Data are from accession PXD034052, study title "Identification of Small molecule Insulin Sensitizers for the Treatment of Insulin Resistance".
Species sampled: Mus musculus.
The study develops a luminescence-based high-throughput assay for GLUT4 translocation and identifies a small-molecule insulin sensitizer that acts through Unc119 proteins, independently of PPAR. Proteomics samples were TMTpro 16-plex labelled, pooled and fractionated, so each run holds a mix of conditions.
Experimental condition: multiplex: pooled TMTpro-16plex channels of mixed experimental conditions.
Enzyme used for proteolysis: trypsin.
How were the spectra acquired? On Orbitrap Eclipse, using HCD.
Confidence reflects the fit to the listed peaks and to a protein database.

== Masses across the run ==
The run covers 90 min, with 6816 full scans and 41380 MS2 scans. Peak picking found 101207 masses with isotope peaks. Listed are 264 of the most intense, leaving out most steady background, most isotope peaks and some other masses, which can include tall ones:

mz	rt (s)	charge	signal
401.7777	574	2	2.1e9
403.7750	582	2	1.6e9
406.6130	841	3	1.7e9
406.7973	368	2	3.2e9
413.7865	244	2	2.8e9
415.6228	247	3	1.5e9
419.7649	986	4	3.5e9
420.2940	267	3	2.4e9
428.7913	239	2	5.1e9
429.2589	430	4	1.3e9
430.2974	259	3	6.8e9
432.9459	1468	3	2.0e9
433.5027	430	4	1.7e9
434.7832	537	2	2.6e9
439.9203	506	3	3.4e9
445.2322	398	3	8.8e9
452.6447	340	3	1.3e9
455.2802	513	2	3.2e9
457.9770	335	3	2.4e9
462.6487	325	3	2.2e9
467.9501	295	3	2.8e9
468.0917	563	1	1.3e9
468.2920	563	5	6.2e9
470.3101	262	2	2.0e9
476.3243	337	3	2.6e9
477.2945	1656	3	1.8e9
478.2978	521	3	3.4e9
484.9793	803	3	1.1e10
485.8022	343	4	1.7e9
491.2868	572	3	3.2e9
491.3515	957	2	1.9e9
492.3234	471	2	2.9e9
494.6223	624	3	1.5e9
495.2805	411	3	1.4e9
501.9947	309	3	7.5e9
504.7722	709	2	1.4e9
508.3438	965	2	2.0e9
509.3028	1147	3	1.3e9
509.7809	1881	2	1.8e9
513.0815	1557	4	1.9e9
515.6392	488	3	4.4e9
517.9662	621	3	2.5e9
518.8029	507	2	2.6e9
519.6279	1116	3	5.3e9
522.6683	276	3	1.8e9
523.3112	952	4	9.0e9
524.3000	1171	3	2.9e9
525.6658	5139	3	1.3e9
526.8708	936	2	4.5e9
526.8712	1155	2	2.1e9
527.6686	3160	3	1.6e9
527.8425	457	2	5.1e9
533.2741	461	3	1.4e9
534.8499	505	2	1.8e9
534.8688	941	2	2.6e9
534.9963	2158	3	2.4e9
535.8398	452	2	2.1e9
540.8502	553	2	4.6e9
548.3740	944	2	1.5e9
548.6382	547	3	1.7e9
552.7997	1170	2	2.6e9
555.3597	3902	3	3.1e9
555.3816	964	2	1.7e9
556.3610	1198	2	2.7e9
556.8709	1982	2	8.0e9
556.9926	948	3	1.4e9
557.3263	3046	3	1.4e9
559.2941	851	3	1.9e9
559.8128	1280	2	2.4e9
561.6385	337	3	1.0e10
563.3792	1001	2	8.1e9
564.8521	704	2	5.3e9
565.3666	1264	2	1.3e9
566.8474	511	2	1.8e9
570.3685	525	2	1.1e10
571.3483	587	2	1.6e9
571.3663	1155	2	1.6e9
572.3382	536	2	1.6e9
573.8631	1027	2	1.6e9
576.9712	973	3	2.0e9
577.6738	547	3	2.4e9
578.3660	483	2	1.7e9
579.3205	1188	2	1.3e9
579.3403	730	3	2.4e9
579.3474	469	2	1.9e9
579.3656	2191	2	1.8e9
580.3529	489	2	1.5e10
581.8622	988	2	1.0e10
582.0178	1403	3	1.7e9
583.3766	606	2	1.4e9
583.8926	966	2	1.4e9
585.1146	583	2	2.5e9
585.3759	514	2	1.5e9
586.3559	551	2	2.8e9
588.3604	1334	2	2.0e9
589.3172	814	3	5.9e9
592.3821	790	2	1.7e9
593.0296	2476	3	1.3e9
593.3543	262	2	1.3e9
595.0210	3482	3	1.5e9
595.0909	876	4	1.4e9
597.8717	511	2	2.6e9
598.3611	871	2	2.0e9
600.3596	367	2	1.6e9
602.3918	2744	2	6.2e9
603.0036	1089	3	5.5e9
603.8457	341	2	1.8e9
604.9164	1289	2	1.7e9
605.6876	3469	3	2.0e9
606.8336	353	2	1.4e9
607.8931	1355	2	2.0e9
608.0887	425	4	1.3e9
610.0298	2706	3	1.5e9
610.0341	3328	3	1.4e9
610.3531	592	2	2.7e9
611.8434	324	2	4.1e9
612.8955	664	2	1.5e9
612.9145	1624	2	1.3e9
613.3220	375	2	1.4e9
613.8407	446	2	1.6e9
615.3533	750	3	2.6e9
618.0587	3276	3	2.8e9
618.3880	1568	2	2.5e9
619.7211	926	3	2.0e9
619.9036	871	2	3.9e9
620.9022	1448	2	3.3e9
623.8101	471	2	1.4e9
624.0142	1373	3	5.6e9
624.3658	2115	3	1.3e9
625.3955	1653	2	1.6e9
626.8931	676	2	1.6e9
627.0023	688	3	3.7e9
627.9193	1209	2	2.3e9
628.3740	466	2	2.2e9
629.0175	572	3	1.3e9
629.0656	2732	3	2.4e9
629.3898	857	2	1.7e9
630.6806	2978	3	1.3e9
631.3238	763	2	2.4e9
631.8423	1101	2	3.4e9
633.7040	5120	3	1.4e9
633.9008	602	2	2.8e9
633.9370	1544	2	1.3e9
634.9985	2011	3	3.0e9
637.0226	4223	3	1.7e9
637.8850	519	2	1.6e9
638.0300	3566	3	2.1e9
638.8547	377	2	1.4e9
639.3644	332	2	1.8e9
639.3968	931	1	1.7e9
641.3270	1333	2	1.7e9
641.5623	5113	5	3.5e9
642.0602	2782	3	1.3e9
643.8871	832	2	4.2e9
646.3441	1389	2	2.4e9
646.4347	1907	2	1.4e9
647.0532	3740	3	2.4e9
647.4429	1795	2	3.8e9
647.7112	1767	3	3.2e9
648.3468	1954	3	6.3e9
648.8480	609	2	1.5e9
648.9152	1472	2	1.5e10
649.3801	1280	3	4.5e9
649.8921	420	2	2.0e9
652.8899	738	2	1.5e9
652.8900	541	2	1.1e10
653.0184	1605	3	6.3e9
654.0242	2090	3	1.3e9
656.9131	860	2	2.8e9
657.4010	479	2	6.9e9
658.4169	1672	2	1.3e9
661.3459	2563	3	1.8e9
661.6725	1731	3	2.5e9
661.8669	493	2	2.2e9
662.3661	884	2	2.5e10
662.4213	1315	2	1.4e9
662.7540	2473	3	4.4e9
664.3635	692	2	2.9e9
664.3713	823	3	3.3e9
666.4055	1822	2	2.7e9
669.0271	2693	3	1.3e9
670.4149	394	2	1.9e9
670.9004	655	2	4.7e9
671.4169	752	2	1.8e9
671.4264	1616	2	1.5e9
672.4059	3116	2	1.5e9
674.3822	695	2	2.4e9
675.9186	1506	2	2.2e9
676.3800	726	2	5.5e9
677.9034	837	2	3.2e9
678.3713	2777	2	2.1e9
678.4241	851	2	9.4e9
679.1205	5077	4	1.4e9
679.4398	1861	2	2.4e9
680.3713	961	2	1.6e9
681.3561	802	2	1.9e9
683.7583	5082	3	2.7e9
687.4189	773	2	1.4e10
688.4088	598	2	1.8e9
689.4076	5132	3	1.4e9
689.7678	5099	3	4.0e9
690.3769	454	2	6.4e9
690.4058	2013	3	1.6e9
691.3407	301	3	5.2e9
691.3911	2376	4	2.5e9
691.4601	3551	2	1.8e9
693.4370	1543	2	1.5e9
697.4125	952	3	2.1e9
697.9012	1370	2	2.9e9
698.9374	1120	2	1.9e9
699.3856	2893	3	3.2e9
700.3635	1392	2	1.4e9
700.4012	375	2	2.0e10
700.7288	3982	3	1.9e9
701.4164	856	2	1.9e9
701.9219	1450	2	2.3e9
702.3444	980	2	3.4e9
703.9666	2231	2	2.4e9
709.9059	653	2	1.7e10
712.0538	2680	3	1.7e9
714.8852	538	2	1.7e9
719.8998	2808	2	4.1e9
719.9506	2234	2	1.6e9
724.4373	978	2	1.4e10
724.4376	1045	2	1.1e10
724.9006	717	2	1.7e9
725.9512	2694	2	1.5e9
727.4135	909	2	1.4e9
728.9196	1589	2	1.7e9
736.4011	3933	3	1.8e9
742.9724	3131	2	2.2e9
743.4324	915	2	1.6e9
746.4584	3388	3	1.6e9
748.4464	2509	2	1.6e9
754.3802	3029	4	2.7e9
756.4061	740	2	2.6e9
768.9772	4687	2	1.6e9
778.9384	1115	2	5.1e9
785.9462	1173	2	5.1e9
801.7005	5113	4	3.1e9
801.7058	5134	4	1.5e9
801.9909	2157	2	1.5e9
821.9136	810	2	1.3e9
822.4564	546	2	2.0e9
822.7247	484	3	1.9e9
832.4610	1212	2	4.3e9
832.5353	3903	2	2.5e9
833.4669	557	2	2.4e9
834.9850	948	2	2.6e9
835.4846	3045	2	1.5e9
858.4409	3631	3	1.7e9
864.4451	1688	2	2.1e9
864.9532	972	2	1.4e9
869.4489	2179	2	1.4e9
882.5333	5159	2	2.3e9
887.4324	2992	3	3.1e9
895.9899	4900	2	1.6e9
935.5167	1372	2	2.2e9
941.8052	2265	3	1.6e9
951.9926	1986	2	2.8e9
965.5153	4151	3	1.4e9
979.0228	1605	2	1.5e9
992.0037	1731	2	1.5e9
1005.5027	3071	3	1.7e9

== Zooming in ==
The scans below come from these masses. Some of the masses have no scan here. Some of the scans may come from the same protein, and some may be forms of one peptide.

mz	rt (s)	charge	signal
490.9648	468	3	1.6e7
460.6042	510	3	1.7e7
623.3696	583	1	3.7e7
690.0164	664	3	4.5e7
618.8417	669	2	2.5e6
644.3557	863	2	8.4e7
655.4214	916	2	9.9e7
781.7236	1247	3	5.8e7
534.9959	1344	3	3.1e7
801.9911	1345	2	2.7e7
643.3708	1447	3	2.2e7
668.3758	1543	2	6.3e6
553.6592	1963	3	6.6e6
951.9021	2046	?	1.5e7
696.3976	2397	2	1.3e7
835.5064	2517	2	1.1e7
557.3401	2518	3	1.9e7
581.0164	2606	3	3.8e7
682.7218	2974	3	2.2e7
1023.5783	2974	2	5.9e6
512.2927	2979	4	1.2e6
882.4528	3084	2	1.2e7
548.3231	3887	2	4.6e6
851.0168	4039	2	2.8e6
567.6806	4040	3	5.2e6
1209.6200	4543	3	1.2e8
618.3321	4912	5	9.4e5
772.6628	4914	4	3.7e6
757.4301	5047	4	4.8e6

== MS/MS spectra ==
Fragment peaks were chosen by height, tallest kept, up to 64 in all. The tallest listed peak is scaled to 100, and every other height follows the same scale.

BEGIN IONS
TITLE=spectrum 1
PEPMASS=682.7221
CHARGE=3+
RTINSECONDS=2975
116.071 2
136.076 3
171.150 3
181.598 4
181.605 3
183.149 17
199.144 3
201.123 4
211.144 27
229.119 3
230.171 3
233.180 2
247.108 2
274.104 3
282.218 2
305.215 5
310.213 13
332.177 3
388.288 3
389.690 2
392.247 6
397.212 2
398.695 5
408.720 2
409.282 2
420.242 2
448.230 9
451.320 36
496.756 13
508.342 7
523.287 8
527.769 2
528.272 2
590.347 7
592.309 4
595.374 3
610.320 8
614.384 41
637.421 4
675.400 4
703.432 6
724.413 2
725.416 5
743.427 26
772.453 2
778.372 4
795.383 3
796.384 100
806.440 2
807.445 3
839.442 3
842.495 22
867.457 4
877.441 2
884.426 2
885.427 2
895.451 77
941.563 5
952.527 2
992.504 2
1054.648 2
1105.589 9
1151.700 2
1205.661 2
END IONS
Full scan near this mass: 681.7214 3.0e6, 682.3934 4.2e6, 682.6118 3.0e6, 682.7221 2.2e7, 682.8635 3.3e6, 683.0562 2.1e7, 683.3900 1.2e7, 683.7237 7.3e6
Fragment matches: 136.08: imm(Y), 171.15: internal VV-CO, 183.15: internal PL-CO, 199.14: internal VV, 201.12: internal VE-CO, 211.14: internal PL, 229.12: internal VE, 274.10: internal SAD, 305.22: tag ion, 310.21: internal VPL, 392.25: b1, 409.28: internal VPLV, 451.32: y1, 523.29: b2, 592.31: b3-H2O, 610.32: b3, 614.38: y2, 725.42: y3-H2O, 743.43: y3, 778.37: b5-H2O, 796.38: b5, 842.50: y4, 867.46: a6, 877.44: b6-H2O, 895.45: b6, 941.56: y5, 992.50: b7, 1054.65: y6, 1105.59: b8, 1151.70: y7
Likeliest peptide: (tmtpro)-SMSADVPLVVEYK(tmtpro), probability 99%
From: Proliferating cell nuclear antigen (Pcna, P17918)

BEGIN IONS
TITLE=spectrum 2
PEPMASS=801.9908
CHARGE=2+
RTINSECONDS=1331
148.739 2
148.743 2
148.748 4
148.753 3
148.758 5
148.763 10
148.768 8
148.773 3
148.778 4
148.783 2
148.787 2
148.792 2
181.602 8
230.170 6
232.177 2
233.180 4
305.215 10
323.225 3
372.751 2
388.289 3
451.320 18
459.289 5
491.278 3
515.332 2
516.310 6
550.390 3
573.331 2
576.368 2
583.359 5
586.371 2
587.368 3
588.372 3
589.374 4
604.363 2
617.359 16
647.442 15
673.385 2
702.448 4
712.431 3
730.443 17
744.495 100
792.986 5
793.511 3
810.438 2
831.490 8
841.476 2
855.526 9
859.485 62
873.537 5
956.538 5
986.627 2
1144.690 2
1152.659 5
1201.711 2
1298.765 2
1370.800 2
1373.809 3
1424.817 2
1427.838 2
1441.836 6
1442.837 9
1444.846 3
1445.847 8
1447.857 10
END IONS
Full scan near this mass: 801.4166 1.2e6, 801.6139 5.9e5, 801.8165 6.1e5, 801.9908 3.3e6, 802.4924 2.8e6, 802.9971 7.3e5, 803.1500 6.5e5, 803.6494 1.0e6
Fragment matches: 305.22: tag ion, 451.32: y1, 459.29: b2, 516.31: b3, 550.39: y2, 617.36: b4, 647.44: y3, 702.45: a5, 712.43: b5-H2O, 730.44: b5, 744.50: y4, 792.99: precursor-H2O++, 831.49: a6, 841.48: b6-H2O, 855.53: y5-H2O, 859.49: b6, 873.54: y5, 956.54: b7, 986.63: y6, 1144.69: y8, 1152.66: b9, 1201.71: y9
Likeliest peptide: (tmtpro)-PGGTLEPPVK(tmtpro), probability 99%
From: Deaminated glutathione amidase (Nit1, Q8VDK1)

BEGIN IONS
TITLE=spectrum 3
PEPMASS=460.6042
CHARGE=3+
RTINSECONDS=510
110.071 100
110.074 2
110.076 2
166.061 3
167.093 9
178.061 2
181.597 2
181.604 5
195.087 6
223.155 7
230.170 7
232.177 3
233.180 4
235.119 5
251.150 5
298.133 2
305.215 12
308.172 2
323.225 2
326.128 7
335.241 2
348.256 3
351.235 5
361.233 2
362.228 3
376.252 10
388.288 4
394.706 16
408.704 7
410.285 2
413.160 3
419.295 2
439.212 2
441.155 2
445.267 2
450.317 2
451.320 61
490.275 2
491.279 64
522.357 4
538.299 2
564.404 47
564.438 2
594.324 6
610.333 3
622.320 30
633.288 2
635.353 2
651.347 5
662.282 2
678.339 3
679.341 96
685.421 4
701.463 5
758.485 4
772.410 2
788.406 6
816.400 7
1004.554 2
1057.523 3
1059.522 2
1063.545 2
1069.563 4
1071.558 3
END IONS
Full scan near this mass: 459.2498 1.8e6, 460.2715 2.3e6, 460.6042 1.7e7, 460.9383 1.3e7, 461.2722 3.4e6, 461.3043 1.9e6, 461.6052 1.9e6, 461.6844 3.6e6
Fragment matches: 110.07: imm(H), 167.09: internal GH-CO, 195.09: internal GH, 223.16: internal HL-CO, 251.15: internal HL, 305.22: tag ion, 308.17: internal GHL, 326.13: internal MGH, 348.26: a1, 351.24: y3++, 376.25: b1, 408.70: b5++, 439.21: internal MGHL, 441.16: internal DMGH, 445.27: y5++, 451.32: y1, 491.28: b2, 564.40: y2, 594.32: a3, 622.32: b3, 651.35: a4, 679.34: b4, 701.46: y3, 758.49: y4, 788.41: a5, 816.40: b5, 1004.55: y6
Likeliest peptide: (tmtpro)-ADMGHLK(tmtpro), probability 99%
From: Proliferating cell nuclear antigen (Pcna, P17918) (or a close relative)

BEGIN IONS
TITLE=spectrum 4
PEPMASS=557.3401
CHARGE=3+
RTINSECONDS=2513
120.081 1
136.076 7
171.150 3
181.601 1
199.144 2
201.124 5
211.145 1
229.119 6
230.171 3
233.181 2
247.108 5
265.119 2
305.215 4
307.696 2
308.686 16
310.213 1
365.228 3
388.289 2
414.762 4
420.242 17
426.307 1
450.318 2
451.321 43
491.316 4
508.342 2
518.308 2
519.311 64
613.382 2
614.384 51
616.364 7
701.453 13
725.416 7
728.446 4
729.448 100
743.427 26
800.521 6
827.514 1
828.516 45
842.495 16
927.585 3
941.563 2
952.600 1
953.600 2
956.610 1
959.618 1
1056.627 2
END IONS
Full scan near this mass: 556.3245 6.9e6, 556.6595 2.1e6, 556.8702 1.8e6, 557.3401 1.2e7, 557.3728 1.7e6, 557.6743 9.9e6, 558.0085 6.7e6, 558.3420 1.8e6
Relative to scan 1, the neutral mass is about 376.15 Da lighter. Recurring here: scan 1's y1, y2, y3, y4 and y5. Shifted by that mass: that scan's b5 to 420.24 (b1 here), b6 to 519.31 (b2 here), b7 to 616.36 (b3 here), b8 to 729.45 (b4 here).
Fragment matches: 136.08: imm(Y), 171.15: internal VV-CO, 199.14: internal VV, 201.12: internal VE-CO, 211.15: internal PL, 229.12: internal VE, 305.22: tag ion, 307.70: y2++, 310.21: internal VPL, 420.24: b1, 451.32: y1, 491.32: a2, 519.31: b2, 614.38: y2, 616.36: b3, 701.45: a4, 725.42: y3-H2O, 729.45: b4, 743.43: y3, 800.52: a5, 828.52: b5, 842.50: y4, 927.59: b6, 941.56: y5, 1056.63: b7
Likeliest peptide: (tmtpro)-DVPLVVEYK(tmtpro), probability 99%
From: Proliferating cell nuclear antigen (Pcna, P17918)

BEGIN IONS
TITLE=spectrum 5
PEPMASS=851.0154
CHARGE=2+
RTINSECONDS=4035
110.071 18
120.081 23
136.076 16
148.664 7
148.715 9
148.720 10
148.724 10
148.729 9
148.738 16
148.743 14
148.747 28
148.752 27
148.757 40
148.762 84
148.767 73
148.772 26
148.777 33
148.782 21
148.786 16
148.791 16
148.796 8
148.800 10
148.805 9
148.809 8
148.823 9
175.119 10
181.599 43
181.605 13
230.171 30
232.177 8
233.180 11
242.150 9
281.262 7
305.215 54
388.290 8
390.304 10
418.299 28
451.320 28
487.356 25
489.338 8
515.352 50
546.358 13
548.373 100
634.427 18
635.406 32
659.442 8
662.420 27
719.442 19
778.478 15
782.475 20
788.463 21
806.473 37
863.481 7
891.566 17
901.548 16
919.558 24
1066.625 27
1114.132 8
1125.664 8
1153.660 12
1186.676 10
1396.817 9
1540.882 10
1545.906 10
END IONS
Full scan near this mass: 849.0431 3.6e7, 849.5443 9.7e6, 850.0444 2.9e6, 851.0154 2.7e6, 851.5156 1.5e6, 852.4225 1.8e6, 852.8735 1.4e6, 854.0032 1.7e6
Fragment matches: 120.08: imm(F), 305.22: tag ion, 451.32: y1, 487.36: a2, 515.35: b2, 548.37: y2, 634.43: a3, 635.41: y3, 662.42: b3, 719.44: b4, 778.48: a5, 782.48: y4, 788.46: b5-H2O, 806.47: b5, 891.57: a6, 901.55: b6-H2O, 919.56: b6, 1066.63: b7, 1125.66: a8, 1153.66: b8, 1186.68: y8
Likeliest peptide: (tmtpro)-PLFGSIFSPK(tmtpro), probability 99%
From: Protein chibby homolog 1 (Cby1, Q9D1C2)

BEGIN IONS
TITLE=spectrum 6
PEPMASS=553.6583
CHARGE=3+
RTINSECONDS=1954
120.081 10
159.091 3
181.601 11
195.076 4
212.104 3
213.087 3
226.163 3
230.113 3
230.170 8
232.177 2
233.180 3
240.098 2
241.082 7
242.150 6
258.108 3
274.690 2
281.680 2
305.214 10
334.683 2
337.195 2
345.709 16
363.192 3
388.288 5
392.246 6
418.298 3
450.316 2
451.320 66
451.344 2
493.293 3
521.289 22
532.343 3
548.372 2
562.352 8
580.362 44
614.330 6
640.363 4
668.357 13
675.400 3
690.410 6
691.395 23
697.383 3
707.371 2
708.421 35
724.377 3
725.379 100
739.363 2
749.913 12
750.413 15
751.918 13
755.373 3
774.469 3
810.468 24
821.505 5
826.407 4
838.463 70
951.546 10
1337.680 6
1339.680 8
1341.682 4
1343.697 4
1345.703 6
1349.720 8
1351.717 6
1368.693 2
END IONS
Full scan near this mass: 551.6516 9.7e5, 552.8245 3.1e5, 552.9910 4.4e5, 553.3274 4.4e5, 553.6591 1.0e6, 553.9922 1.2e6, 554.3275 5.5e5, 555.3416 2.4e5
Fragment matches: 120.08: imm(F), 226.16: y1++, 230.11: internal QE-CO, 240.10: internal QE-H2O, 242.15: internal IQ, 258.11: internal QE, 281.68: y2-H2O++, 305.21: tag ion, 345.71: y3-H2O++, 392.25: b1, 451.32: y1, 493.29: a2, 521.29: b2, 562.35: y2-H2O, 580.36: y2, 640.36: a3, 668.36: b3, 690.41: y3-H2O, 691.40: y3-NH3, 697.38: a4, 707.37: b4-H2O, 708.42: y3, 725.38: b4, 810.47: a5, 821.51: y4, 838.46: b5, 951.55: b6
Likeliest peptide: (tmtpro)-SEFGLIQEK(tmtpro), probability 99%
From: Complex I assembly factor ACAD9, mitochondrial (Acad9, Q8JZN5)

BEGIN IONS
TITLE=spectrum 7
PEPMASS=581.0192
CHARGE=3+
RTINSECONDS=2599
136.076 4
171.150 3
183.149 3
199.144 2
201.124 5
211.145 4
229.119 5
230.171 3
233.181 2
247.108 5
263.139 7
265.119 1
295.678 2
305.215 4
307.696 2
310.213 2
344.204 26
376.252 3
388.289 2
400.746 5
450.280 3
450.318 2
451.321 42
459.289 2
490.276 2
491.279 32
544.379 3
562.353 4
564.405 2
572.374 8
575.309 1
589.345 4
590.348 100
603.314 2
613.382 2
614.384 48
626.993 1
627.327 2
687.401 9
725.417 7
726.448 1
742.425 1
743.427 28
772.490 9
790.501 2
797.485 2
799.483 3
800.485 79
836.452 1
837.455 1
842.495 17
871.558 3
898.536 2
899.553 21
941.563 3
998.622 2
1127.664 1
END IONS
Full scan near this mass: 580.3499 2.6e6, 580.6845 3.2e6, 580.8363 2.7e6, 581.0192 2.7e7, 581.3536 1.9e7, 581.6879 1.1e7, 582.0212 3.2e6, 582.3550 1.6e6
Relative to scan 4, the neutral mass is about 71.04 Da heavier. Shared peaks include that scan's y1, y2, y2++, y3, y4 and y5. Moved by the same mass: that scan's b1 to 491.28 (b2 here), b2 to 590.35 (b3 here), b3 to 687.40 (b4 here), b4 to 800.49 (b5 here), b5 to 899.55 (b6 here).
Fragment matches: 136.08: imm(Y), 171.15: internal VV-CO, 183.15: internal PL-CO, 199.14: internal VV, 201.12: internal VE-CO, 211.15: internal PL, 229.12: internal VE, 305.22: tag ion, 307.70: y2++, 310.21: internal VPL, 376.25: b1, 451.32: y1, 491.28: b2, 562.35: a3, 590.35: b3, 614.38: y2, 687.40: b4, 725.42: y3-H2O, 743.43: y3, 772.49: a5, 800.49: b5, 842.50: y4, 871.56: a6, 899.55: b6, 941.56: y5, 998.62: b7, 1127.66: b8
Likeliest peptide: (tmtpro)-ADVPLVVEYK(tmtpro), probability 99%
From: Proliferating cell nuclear antigen (Pcna, P17918)

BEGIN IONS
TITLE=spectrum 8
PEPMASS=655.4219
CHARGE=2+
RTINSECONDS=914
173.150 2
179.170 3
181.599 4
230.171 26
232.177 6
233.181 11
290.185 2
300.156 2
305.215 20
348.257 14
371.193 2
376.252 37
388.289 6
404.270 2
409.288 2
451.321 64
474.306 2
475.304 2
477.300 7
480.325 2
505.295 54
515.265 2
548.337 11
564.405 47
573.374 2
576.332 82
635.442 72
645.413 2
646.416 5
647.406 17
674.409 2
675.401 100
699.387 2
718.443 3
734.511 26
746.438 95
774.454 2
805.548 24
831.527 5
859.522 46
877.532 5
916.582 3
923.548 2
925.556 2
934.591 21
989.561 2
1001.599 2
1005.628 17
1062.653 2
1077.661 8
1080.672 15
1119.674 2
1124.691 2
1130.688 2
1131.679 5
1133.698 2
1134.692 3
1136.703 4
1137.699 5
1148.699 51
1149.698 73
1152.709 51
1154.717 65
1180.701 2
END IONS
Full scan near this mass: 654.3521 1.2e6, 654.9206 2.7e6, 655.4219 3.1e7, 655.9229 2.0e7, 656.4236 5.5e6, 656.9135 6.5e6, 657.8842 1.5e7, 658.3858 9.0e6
Fragment matches: 300.16: internal EAV, 305.22: tag ion, 348.26: a1, 371.19: internal EAVA, 376.25: b1, 451.32: y1, 477.30: a2, 505.30: b2, 548.34: a3, 564.41: y2, 576.33: b3, 635.44: y3, 646.42: precursor-H2O++, 647.41: a4, 675.40: b4, 718.44: a5, 734.51: y4, 746.44: b5, 805.55: y5, 831.53: a6, 859.52: b6, 916.58: y6-H2O, 934.59: y6
Likeliest peptide: (tmtpro)-AEAVALK(tmtpro), probability 99%
From: Golgi integral membrane protein 4 (Golim4, Q8BXA1)

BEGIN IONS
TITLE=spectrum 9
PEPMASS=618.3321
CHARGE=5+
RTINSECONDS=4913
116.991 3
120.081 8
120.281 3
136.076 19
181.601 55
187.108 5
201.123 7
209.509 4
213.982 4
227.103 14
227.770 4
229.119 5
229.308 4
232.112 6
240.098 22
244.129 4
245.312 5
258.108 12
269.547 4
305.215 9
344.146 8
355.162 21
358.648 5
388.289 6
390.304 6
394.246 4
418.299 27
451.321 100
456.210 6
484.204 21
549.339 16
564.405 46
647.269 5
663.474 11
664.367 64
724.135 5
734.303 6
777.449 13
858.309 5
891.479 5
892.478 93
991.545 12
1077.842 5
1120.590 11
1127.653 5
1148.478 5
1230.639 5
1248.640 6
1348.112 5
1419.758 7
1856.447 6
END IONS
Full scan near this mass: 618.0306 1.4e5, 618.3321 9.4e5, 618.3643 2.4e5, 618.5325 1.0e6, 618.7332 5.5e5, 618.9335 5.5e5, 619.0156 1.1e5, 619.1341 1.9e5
Fragment matches: 136.08: imm(Y), 201.12: internal DL-CO, 227.10: internal PE, 229.12: internal DL, 240.10: internal EQ-H2O, 258.11: internal EQ, 305.22: tag ion, 344.15: internal DLD, 355.16: internal PEQ, 390.30: a1, 418.30: b1, 451.32: y1, 484.20: internal PEQE, 549.34: b2, 564.41: y2, 647.27: internal PEQEY, 663.47: y3, 664.37: b3, 734.30: internal PEQEYS, 777.45: b4, 892.48: b5, 991.55: b6, 1120.59: b7, 1230.64: b8-H2O, 1248.64: b8
Likeliest peptide: (tmtpro)-LMDLDVEQLGIPEQEYSC(cam)VIK(tmtpro), probability 99%
From: Proliferating cell nuclear antigen (Pcna, P17918)

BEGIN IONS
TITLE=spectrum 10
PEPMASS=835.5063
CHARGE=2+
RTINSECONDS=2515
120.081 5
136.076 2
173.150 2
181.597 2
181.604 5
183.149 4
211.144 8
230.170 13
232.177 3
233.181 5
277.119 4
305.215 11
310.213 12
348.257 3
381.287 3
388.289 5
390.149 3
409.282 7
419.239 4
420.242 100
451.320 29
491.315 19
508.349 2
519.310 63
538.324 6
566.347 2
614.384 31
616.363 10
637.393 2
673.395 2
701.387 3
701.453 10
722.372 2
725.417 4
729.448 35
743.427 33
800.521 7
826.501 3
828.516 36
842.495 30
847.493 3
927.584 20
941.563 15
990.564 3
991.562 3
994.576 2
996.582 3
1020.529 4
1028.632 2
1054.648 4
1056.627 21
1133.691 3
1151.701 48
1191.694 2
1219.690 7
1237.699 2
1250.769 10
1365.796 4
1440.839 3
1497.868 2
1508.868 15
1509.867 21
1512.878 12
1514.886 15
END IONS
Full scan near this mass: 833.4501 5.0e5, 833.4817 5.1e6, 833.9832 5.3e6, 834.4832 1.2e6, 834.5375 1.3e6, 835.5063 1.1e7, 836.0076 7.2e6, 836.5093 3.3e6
Same neutral mass as scan 4, at another charge and at about the same time. The peaks in common include that scan's b5, b6, b7, y1, y2, y3, y4 and y5.
Fragment matches: 136.08: imm(Y), 183.15: internal PL-CO, 211.14: internal PL, 305.22: tag ion, 310.21: internal VPL, 409.28: internal VPLV, 420.24: b1, 451.32: y1, 491.32: a2, 519.31: b2, 538.32: internal PLVVE, 614.38: y2, 616.36: b3, 701.39: internal PLVVEY, 701.45: a4, 725.42: y3-H2O, 729.45: b4, 743.43: y3, 800.52: a5, 826.50: precursor-H2O++, 828.52: b5, 842.50: y4, 927.58: b6, 941.56: y5, 1028.63: a7, 1054.65: y6, 1056.63: b7, 1133.69: y7-H2O, 1151.70: y7, 1191.69: a8, 1219.69: b8, 1250.77: y8
Likeliest peptide: (tmtpro)-DVPLVVEYK(tmtpro), probability 99%
From: Proliferating cell nuclear antigen (Pcna, P17918)

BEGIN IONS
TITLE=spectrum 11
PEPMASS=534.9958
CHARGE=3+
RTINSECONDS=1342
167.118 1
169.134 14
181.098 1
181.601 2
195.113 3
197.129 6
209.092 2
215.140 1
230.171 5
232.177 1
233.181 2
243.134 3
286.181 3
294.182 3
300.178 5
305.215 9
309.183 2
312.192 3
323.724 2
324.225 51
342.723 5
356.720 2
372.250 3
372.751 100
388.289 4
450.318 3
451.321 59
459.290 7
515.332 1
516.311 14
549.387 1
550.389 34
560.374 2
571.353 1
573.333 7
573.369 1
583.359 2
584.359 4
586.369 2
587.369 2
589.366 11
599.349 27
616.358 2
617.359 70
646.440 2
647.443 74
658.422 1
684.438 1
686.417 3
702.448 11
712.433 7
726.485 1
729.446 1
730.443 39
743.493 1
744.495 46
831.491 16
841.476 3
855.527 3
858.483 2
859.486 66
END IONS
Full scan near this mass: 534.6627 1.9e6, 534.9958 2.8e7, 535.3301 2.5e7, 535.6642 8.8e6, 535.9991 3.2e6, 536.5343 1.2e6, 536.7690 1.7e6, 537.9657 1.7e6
The same neutral mass as scan 2, in a different charge state and at about the same time. Shared peaks include that scan's b3, b4, b5, b6, y1, y2, y3 and y4.
Fragment matches: 167.12: internal PP-CO, 169.13: internal PV-CO, 195.11: internal PP, 197.13: internal PV, 215.14: internal TL, 243.13: internal LE, 294.18: internal PPV, 305.22: tag ion, 324.23: y3++, 372.75: y4++, 451.32: y1, 459.29: b2, 516.31: b3, 550.39: y2, 589.37: a4, 599.35: b4-H2O, 617.36: b4, 647.44: y3, 702.45: a5, 712.43: b5-H2O, 726.49: y4-H2O, 730.44: b5, 744.50: y4, 831.49: a6, 841.48: b6-H2O, 855.53: y5-H2O, 859.49: b6
Likeliest peptide: (tmtpro)-PGGTLEPPVK(tmtpro), probability 99%
From: Deaminated glutathione amidase (Nit1, Q8VDK1)

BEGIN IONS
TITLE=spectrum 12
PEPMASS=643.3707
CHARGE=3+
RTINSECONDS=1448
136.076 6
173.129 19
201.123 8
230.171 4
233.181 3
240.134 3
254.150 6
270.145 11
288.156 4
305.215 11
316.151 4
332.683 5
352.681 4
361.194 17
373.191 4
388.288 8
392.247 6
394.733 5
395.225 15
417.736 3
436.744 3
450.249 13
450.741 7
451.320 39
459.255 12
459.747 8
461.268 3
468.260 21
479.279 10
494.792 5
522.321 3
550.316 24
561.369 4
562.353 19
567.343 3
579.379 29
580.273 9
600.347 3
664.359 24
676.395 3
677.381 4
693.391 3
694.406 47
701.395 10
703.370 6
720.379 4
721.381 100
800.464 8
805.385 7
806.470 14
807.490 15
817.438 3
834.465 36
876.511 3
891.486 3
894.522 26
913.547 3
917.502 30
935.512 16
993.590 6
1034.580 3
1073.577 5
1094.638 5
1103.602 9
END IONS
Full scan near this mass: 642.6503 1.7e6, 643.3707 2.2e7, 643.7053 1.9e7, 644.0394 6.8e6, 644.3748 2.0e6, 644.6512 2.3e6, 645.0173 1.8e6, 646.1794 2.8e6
Fragment matches: 173.13: internal TV-CO, 201.12: internal TV, 270.15: internal TVS-H2O, 288.16: internal TVS, 305.22: tag ion, 316.15: internal SLD, 392.25: b1, 451.32: y1, 461.27: b2-H2O, 479.28: b2, 522.32: a3, 550.32: b3, 561.37: y2-H2O, 562.35: y2-NH3, 579.38: y2, 664.36: b4, 676.40: y3-H2O, 677.38: y3-NH3, 693.39: a5, 694.41: y3, 703.37: b5-H2O, 721.38: b5, 806.47: a6, 807.49: y4, 817.44: b6-NH3, 834.47: b6, 876.51: y5-H2O, 894.52: y5, 917.50: b7-H2O, 935.51: b7, 993.59: y6, 1034.58: b8, 1094.64: y7, 1103.60: b9-H2O
Likeliest peptide: (tmtpro)-SSANGITVSLDQK(tmtpro), probability 99%
From: Serum paraoxonase/lactonase 3 (Pon3, Q62087)

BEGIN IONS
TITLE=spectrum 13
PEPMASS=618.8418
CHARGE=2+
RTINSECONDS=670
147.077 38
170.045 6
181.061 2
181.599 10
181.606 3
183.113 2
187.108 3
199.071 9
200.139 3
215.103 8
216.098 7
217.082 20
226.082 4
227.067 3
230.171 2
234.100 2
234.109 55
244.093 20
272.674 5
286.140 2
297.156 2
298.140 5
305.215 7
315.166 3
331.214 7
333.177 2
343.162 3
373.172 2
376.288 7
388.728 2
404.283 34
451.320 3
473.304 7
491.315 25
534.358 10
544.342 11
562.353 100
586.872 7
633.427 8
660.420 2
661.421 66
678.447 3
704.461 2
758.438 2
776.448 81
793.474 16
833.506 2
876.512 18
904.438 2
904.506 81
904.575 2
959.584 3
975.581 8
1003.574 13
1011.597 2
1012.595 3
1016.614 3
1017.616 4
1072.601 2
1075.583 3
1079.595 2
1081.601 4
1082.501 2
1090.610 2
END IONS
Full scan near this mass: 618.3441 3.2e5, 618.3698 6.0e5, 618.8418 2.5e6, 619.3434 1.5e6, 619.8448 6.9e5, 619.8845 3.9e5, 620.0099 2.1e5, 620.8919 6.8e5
Fragment matches: 147.08: y1, 187.11: internal VS, 215.10: internal VD, 216.10: y2-H2O, 217.08: y2-NH3, 234.11: y2, 244.09: internal DQ, 286.14: internal AVD, 305.22: tag ion, 315.17: y3-H2O, 333.18: y3, 343.16: internal VDQ, 373.17: internal SAVD, 376.29: a1, 404.28: b1, 473.30: b2-H2O, 491.32: b2, 534.36: a3, 544.34: b3-H2O, 562.35: b3, 633.43: a4, 661.42: b4, 758.44: b5-H2O, 776.45: b5, 876.51: a6, 904.51: b6, 975.58: a7, 1003.57: b7, 1072.60: b8-H2O, 1090.61: b8
Likeliest peptide: (tmtpro)-VSAVDQVSQ, probability 99%
From: Enhancer of mRNA-decapping protein 3 (Edc3, Q8K2D3)

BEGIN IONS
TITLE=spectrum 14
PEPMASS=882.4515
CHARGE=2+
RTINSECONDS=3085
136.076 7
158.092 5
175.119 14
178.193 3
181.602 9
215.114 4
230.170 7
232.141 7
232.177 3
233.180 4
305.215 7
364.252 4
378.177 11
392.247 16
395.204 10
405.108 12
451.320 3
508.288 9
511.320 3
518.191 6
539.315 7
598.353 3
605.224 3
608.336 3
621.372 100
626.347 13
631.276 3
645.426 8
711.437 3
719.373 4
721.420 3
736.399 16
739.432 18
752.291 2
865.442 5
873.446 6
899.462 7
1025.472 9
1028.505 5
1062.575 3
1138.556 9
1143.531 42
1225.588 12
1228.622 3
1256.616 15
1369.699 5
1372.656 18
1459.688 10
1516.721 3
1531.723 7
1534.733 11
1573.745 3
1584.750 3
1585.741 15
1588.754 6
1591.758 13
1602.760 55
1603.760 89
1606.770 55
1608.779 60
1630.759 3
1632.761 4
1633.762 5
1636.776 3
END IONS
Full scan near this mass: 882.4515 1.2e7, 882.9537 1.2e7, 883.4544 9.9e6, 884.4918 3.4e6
Fragment matches: 136.08: imm(Y), 158.09: y1-NH3, 175.12: y1, 215.11: y2-NH3, 232.14: y2, 305.22: tag ion, 364.25: a1, 378.18: y3-NH3, 392.25: b1, 395.20: y3, 405.11: internal C(cam)ED, 508.29: y4, 511.32: a2, 518.19: internal LC(cam)ED, 539.32: b2, 598.35: a3, 608.34: b3-H2O, 621.37: y5, 626.35: b3, 711.44: a4, 719.37: y6-NH3, 721.42: b4-H2O, 736.40: y6, 739.43: b4, 865.44: y7, 873.45: precursor-H2O++, 899.46: b5, 1025.47: y8, 1028.51: b6, 1138.56: y9, 1143.53: b7, 1225.59: y10, 1228.62: a8, 1256.62: b8, 1369.70: b9, 1372.66: y11
Likeliest peptide: (tmtpro)-SFSLC(cam)EDLLYGR, probability 99%
From: M-phase phosphoprotein 6 (Mphosph6, Q9D1Q1)

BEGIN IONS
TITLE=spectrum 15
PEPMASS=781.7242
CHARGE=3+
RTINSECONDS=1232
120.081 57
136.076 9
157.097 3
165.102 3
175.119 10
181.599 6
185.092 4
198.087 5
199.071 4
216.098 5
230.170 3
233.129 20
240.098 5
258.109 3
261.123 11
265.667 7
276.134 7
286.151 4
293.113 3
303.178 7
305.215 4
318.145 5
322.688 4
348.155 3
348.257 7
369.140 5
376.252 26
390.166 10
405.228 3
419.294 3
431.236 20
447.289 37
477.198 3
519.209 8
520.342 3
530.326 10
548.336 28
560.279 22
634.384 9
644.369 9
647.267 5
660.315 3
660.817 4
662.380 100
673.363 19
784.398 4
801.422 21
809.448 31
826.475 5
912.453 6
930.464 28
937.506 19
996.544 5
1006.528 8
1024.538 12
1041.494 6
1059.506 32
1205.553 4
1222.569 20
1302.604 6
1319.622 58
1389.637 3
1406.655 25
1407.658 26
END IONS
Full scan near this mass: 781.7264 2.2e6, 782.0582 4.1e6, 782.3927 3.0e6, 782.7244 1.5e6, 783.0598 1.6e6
Fragment matches: 120.08: imm(F), 136.08: imm(Y), 157.10: internal SP-CO, 175.12: y1, 185.09: internal SP, 198.09: internal TN-H2O, 216.10: internal TN, 233.13: internal PY-CO, 240.10: internal EQ-H2O, 258.11: internal EQ, 261.12: internal PY, 276.13: internal FQ, 286.15: y2-NH3, 293.11: internal YE, 303.18: y2, 305.22: tag ion, 348.16: internal SPY, 348.26: a1, 376.25: b1, 390.17: internal PYE, 419.29: a2, 431.24: y3, 447.29: b2, 477.20: internal SPYE, 519.21: internal PYEE, 520.34: a3, 530.33: b3-H2O, 548.34: b3, 560.28: y4, 634.38: a4, 644.37: b4-H2O, 647.27: internal PYEEQ, 660.32: y10++, 660.82: y10++ M+1, 662.38: b4, 673.36: y5, 784.40: y6-NH3, 801.42: y6, 809.45: b5, 912.45: y7-H2O, 930.46: y7, 937.51: b6, 996.54: a7, 1006.53: b7-H2O, 1024.54: b7, 1041.49: y8-H2O, 1059.51: y8, 1205.55: y9-NH3, 1222.57: y9, 1302.60: y10-NH3, 1319.62: y10, 1389.64: y11-NH3, 1406.66: y11, 1407.66: y11 M+1
Likeliest peptide: (tmtpro)-AATNFQSPYEEQLEQQR, probability 99%
From: Golgi integral membrane protein 4 (Golim4, Q8BXA1)

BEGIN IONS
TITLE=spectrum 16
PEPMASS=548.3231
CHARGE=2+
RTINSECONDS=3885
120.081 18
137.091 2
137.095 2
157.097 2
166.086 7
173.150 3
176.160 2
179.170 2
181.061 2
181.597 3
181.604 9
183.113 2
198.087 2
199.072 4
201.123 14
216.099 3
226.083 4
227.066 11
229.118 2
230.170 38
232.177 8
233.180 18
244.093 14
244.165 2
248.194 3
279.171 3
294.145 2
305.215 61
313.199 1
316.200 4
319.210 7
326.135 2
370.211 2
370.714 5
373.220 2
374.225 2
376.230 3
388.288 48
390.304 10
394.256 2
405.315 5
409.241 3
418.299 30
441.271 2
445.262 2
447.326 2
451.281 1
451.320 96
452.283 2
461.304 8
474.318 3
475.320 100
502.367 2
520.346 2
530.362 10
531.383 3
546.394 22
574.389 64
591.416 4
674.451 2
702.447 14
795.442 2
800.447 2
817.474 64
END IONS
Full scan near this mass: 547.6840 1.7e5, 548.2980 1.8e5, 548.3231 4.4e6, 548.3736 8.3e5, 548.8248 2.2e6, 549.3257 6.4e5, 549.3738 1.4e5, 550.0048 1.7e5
Fragment matches: 120.08: imm(F), 157.10: internal GV, 166.09: y1, 201.12: internal DL-CO, 216.10: internal QD-CO, 229.12: internal DL, 244.09: internal QD, 279.17: y2, 305.22: tag ion, 390.30: a1, 418.30: b1, 447.33: a2, 475.32: b2, 546.39: a3, 574.39: b3, 674.45: a4, 702.45: b4, 800.45: b5-NH3, 817.47: b5
Likeliest peptide: (tmtpro)-LGVQDLF, probability 98%
From: Leukocyte elastase inhibitor A (Serpinb1a, Q9D154) (or a close relative)

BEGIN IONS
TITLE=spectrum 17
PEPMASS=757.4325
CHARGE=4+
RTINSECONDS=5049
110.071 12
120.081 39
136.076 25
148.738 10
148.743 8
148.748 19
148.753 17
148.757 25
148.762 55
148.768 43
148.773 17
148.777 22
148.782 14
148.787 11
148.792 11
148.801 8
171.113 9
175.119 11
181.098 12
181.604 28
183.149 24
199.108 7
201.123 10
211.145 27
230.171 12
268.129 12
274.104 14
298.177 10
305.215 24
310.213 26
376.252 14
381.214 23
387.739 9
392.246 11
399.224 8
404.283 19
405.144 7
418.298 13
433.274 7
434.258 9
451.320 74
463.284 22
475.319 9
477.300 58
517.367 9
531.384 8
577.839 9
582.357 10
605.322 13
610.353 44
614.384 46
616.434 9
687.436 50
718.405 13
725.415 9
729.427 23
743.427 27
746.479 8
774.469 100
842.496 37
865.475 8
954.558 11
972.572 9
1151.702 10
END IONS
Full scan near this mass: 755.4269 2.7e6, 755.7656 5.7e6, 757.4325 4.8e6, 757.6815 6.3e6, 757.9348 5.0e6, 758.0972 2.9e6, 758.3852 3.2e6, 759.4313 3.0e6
Against scan 1, the neutral mass is about 980.56 Da heavier. Recurring here: that scan's y1, y2, y3, y4 and y7.
Fragment matches: 136.08: imm(Y), 274.10: internal SAD, 298.18: internal PLS, 305.22: tag ion, 310.21: internal VPL, 376.25: b1, 399.22: internal TPLS, 405.14: internal MSAD, 451.32: y1, 477.30: b2, 614.38: y2, 687.44: b4, 725.42: y3-H2O, 743.43: y3, 746.48: a5, 774.47: b5, 842.50: y4, 954.56: b7-H2O, 972.57: b7, 1151.70: y7
Likeliest peptide: (tmtpro)-ATPLSPTVTLSMSADVPLVVEYK(tmtpro), probability 90%
From: Proliferating cell nuclear antigen (Pcna, P17918)

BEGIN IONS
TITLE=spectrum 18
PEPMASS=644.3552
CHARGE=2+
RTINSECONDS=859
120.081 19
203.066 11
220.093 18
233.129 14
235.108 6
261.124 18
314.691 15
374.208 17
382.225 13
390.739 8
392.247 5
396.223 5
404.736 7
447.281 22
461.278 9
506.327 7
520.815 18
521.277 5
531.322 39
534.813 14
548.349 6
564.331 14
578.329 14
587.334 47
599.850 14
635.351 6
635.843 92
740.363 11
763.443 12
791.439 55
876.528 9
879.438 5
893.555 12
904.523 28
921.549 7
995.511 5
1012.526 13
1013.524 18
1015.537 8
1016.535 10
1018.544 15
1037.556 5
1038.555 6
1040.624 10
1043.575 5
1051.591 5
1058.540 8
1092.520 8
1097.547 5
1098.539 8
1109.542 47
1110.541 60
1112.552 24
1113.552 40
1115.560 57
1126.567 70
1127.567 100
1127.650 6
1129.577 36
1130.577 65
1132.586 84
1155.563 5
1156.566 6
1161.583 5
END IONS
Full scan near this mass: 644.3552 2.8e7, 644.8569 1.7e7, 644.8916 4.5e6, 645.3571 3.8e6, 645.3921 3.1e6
Fragment matches: 120.08: imm(F), 203.07: y2-NH3, 220.09: y2, 374.21: internal PYL, 392.25: b1, 396.22: b4-NH3++, 404.74: b4++, 461.28: b5++, 521.28: internal PYLF, 531.32: b2-NH3, 534.81: b6++, 548.35: b2, 578.33: b7++, 635.35: precursor-H2O++, 635.84: precursor-NH3++, 740.36: y6, 791.44: b4-NH3, 879.44: y7-NH3, 893.56: a5, 904.52: b5-NH3, 921.55: b5, 1051.59: b6-NH3
Likeliest peptide: (tmtpro)-SRPYLFSN, probability 98%
From: 2-amino-3-ketobutyrate coenzyme A ligase, mitochondrial (Gcat, O88986)

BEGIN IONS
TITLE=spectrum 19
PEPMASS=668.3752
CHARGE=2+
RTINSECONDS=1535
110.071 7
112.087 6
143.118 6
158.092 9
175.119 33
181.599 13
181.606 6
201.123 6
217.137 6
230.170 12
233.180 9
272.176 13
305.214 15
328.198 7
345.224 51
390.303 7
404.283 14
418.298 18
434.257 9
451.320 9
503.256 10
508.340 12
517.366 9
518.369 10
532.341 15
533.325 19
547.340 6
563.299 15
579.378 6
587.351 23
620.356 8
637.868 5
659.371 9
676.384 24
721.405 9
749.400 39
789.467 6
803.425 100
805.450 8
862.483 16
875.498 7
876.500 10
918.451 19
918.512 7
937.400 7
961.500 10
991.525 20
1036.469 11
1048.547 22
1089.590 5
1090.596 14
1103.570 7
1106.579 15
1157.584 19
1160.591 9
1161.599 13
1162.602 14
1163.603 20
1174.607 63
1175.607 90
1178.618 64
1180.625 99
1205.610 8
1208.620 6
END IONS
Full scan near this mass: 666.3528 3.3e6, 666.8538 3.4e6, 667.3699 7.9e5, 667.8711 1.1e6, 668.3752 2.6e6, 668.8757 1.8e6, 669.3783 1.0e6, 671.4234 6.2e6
Fragment matches: 112.09: imm(R-NH3), 158.09: y1-NH3, 175.12: y1, 305.21: tag ion, 328.20: y3-NH3, 345.22: y3, 390.30: a1, 418.30: b1, 533.33: b2, 587.35: y5, 620.36: b3, 659.37: precursor-H2O++, 721.41: a4, 749.40: b4, 803.43: y7, 862.48: b5, 918.45: y8, 991.53: b6, 1048.55: b7
Likeliest peptide: (tmtpro)-LDSELEGIR, probability 99%
From: 2-amino-3-ketobutyrate coenzyme A ligase, mitochondrial (Gcat, O88986)

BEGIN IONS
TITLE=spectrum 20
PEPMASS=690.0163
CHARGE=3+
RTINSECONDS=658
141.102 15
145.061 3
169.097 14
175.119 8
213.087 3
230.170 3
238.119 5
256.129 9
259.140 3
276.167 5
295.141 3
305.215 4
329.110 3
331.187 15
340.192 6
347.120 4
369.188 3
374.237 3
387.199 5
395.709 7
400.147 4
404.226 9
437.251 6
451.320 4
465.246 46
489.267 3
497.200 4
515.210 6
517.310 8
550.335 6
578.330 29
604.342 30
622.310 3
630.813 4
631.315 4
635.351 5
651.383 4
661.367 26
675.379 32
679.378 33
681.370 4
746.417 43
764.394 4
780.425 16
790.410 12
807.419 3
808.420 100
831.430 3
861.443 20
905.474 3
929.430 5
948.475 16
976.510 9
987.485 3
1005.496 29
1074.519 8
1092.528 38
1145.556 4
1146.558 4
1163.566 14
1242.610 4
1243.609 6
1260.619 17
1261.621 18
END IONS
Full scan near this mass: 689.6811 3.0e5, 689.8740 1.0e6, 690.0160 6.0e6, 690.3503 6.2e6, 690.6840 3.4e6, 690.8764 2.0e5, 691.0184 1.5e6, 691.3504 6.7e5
Fragment matches: 141.10: internal PA-CO, 145.06: internal SG, 169.10: internal PA, 175.12: y1, 238.12: internal PAS-H2O, 256.13: internal PAS, 259.14: y2-NH3, 276.17: y2, 305.22: tag ion, 347.12: internal SGSD, 387.20: y3-NH3, 404.23: y3, 437.25: a1, 465.25: b1, 515.21: internal PASGSD, 517.31: y4, 550.34: a2, 578.33: b2, 604.34: y5, 630.81: y13++, 631.32: y13++ M+1, 651.38: a3, 661.37: b3-H2O, 675.38: y6, 679.38: b3, 746.42: y7, 780.43: a4, 790.41: b4-H2O, 808.42: b4, 861.44: y8, 905.47: b5, 948.48: y9, 976.51: b6, 987.49: y10-H2O, 1005.50: y10, 1074.52: y11-H2O, 1092.53: y11, 1145.56: y12-H2O, 1146.56: y12-H2O M+1, 1163.57: y12, 1242.61: y13-H2O, 1260.62: y13, 1261.62: y13 M+1
Likeliest peptide: (tmtpro)-C(cam)LTEPASGSDAASIQTR, probability 99%
From: Complex I assembly factor ACAD9, mitochondrial (Acad9, Q8JZN5)

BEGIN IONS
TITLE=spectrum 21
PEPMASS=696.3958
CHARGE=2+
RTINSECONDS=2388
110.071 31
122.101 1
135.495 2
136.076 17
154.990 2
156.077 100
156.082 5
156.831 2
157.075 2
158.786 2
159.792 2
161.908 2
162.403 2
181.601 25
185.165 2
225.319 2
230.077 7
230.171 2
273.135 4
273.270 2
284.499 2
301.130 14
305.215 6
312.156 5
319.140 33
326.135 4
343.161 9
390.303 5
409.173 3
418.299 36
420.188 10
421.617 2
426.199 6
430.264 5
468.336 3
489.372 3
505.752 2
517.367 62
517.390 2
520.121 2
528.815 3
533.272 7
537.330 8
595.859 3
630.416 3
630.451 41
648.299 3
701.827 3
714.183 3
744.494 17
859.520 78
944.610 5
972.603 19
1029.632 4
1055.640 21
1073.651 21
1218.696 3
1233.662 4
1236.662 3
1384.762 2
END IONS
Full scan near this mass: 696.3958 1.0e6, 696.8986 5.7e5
Fragment matches: 110.07: imm(H), 136.08: imm(Y), 156.08: y1, 230.08: internal ND, 301.13: y2-H2O, 305.22: tag ion, 319.14: y2, 343.16: internal IND, 390.30: a1, 418.30: b1, 420.19: y3, 489.37: a2, 517.37: b2, 533.27: y4, 630.45: b3, 648.30: y5, 744.49: b4, 859.52: b5, 944.61: a6, 972.60: b6, 1055.64: b7-H2O, 1073.65: b7, 1218.70: b8-H2O
Likeliest peptide: (tmtpro)-LVINDLTYH, probability 99%
From: Calcium uniporter protein, mitochondrial (Mcu, Q3UMR5)

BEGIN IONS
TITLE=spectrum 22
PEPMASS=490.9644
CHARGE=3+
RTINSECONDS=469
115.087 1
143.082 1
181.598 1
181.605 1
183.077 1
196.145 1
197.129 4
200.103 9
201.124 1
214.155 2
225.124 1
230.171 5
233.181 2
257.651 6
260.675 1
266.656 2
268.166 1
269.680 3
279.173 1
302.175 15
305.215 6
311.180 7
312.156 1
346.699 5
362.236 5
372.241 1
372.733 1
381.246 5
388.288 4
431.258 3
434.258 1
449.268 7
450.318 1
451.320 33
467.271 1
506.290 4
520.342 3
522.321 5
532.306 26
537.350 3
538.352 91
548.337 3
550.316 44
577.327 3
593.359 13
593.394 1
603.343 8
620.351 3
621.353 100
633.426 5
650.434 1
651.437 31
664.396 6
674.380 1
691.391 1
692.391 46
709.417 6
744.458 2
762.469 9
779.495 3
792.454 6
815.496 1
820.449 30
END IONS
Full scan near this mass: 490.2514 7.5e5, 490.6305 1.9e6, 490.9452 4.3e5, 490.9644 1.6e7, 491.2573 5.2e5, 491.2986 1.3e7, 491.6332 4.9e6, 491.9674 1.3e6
Fragment matches: 115.09: internal AA-CO, 143.08: internal AA, 200.10: internal AQ, 201.12: internal LS, 260.68: y2-H2O++, 269.68: y2++, 305.22: tag ion, 362.24: b1, 381.25: y4-H2O++, 431.26: b2-H2O, 449.27: b2, 451.32: y1, 520.34: y2-H2O, 522.32: a3, 532.31: b3-H2O, 538.35: y2, 550.32: b3, 593.36: a4, 603.34: b4-H2O, 621.35: b4, 633.43: y3-H2O, 651.44: y3, 664.40: a5, 674.38: b5-H2O, 692.39: b5, 762.47: y4-NH3, 779.50: y4, 792.45: a6, 820.45: b6
Likeliest peptide: (tmtpro)-GSTAAQLSK(tmtpro), probability 99%
From: Leukocyte elastase inhibitor A (Serpinb1a, Q9D154) (or a close relative)

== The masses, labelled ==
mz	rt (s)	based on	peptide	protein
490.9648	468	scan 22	(tmtpro)-GSTAAQLSK(tmtpro)	Serpinb1a (or a close relative)
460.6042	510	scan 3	(tmtpro)-ADMGHLK(tmtpro)	Pcna (or a close relative)
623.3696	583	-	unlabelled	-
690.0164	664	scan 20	(tmtpro)-C(cam)LTEPASGSDAASIQTR	Acad9
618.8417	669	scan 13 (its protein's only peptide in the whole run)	(tmtpro)-VSAVDQVSQ	Edc3 (rests on one peptide)
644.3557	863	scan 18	(tmtpro)-SRPYLFSN	Gcat
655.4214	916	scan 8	(tmtpro)-AEAVALK(tmtpro)	Golim4
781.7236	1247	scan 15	(tmtpro)-AATNFQSPYEEQLEQQR	Golim4
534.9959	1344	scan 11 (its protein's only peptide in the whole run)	(tmtpro)-PGGTLEPPVK(tmtpro)	Nit1 (rests on one peptide)
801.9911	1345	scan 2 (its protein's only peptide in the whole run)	(tmtpro)-PGGTLEPPVK(tmtpro)	Nit1 (rests on one peptide)
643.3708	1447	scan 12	(tmtpro)-SSANGITVSLDQK(tmtpro)	Pon3
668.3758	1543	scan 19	(tmtpro)-LDSELEGIR	Gcat
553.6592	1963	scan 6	(tmtpro)-SEFGLIQEK(tmtpro)	Acad9
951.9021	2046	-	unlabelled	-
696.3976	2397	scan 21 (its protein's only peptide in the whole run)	(tmtpro)-LVINDLTYH	Mcu (rests on one peptide)
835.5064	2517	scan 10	(tmtpro)-DVPLVVEYK(tmtpro)	Pcna
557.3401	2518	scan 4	(tmtpro)-DVPLVVEYK(tmtpro)	Pcna
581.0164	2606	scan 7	(tmtpro)-ADVPLVVEYK(tmtpro)	Pcna
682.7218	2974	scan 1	(tmtpro)-SMSADVPLVVEYK(tmtpro)	Pcna
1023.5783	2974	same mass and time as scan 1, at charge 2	(tmtpro)-SMSADVPLVVEYK(tmtpro)	Pcna
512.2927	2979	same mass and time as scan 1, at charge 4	(tmtpro)-SMSADVPLVVEYK(tmtpro)	Pcna
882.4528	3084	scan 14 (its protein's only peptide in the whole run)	(tmtpro)-SFSLC(cam)EDLLYGR	Mphosph6 (rests on one peptide)
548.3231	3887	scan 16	(tmtpro)-LGVQDLF	Serpinb1a (or a close relative)
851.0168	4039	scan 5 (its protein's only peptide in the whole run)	(tmtpro)-PLFGSIFSPK(tmtpro)	Cby1 (rests on one peptide)
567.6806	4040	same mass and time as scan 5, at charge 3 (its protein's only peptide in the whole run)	(tmtpro)-PLFGSIFSPK(tmtpro)	Cby1 (rests on one peptide)
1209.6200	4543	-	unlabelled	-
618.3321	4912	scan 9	(tmtpro)-LMDLDVEQLGIPEQEYSC(cam)VIK(tmtpro)	Pcna
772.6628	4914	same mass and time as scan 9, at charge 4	(tmtpro)-LMDLDVEQLGIPEQEYSC(cam)VIK(tmtpro)	Pcna
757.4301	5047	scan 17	(tmtpro)-ATPLSPTVTLSMSADVPLVVEYK(tmtpro)	Pcna

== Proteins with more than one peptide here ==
- Scans 1, 3, 4, 7, 9, 10 and 17: 6 peptides of Proliferating cell nuclear antigen (Pcna, P17918). These scans cover residues 118-138, 218-240 and 242-248 of its 261 residues. 1 of the peptides could also come from a close relative.
- Scans 6 and 20: 2 peptides of Complex I assembly factor ACAD9, mitochondrial (Acad9, Q8JZN5). These scans cover residues 183-199 and 341-349 of its 625 residues.
- Scans 8 and 15: 2 peptides of Golgi integral membrane protein 4 (Golim4, Q8BXA1). These scans cover residues 43-49 and 362-378 of its 655 residues.
- Scans 16 and 22: 2 peptides of Leukocyte elastase inhibitor A (Serpinb1a, Q9D154). These scans cover residues 48-56 and 291-297 of its 379 residues. Each could also come from a close relative.
- Scans 18 and 19: 2 peptides of 2-amino-3-ketobutyrate coenzyme A ligase, mitochondrial (Gcat, O88986). These scans cover residues 28-36 and 286-293 of its 416 residues.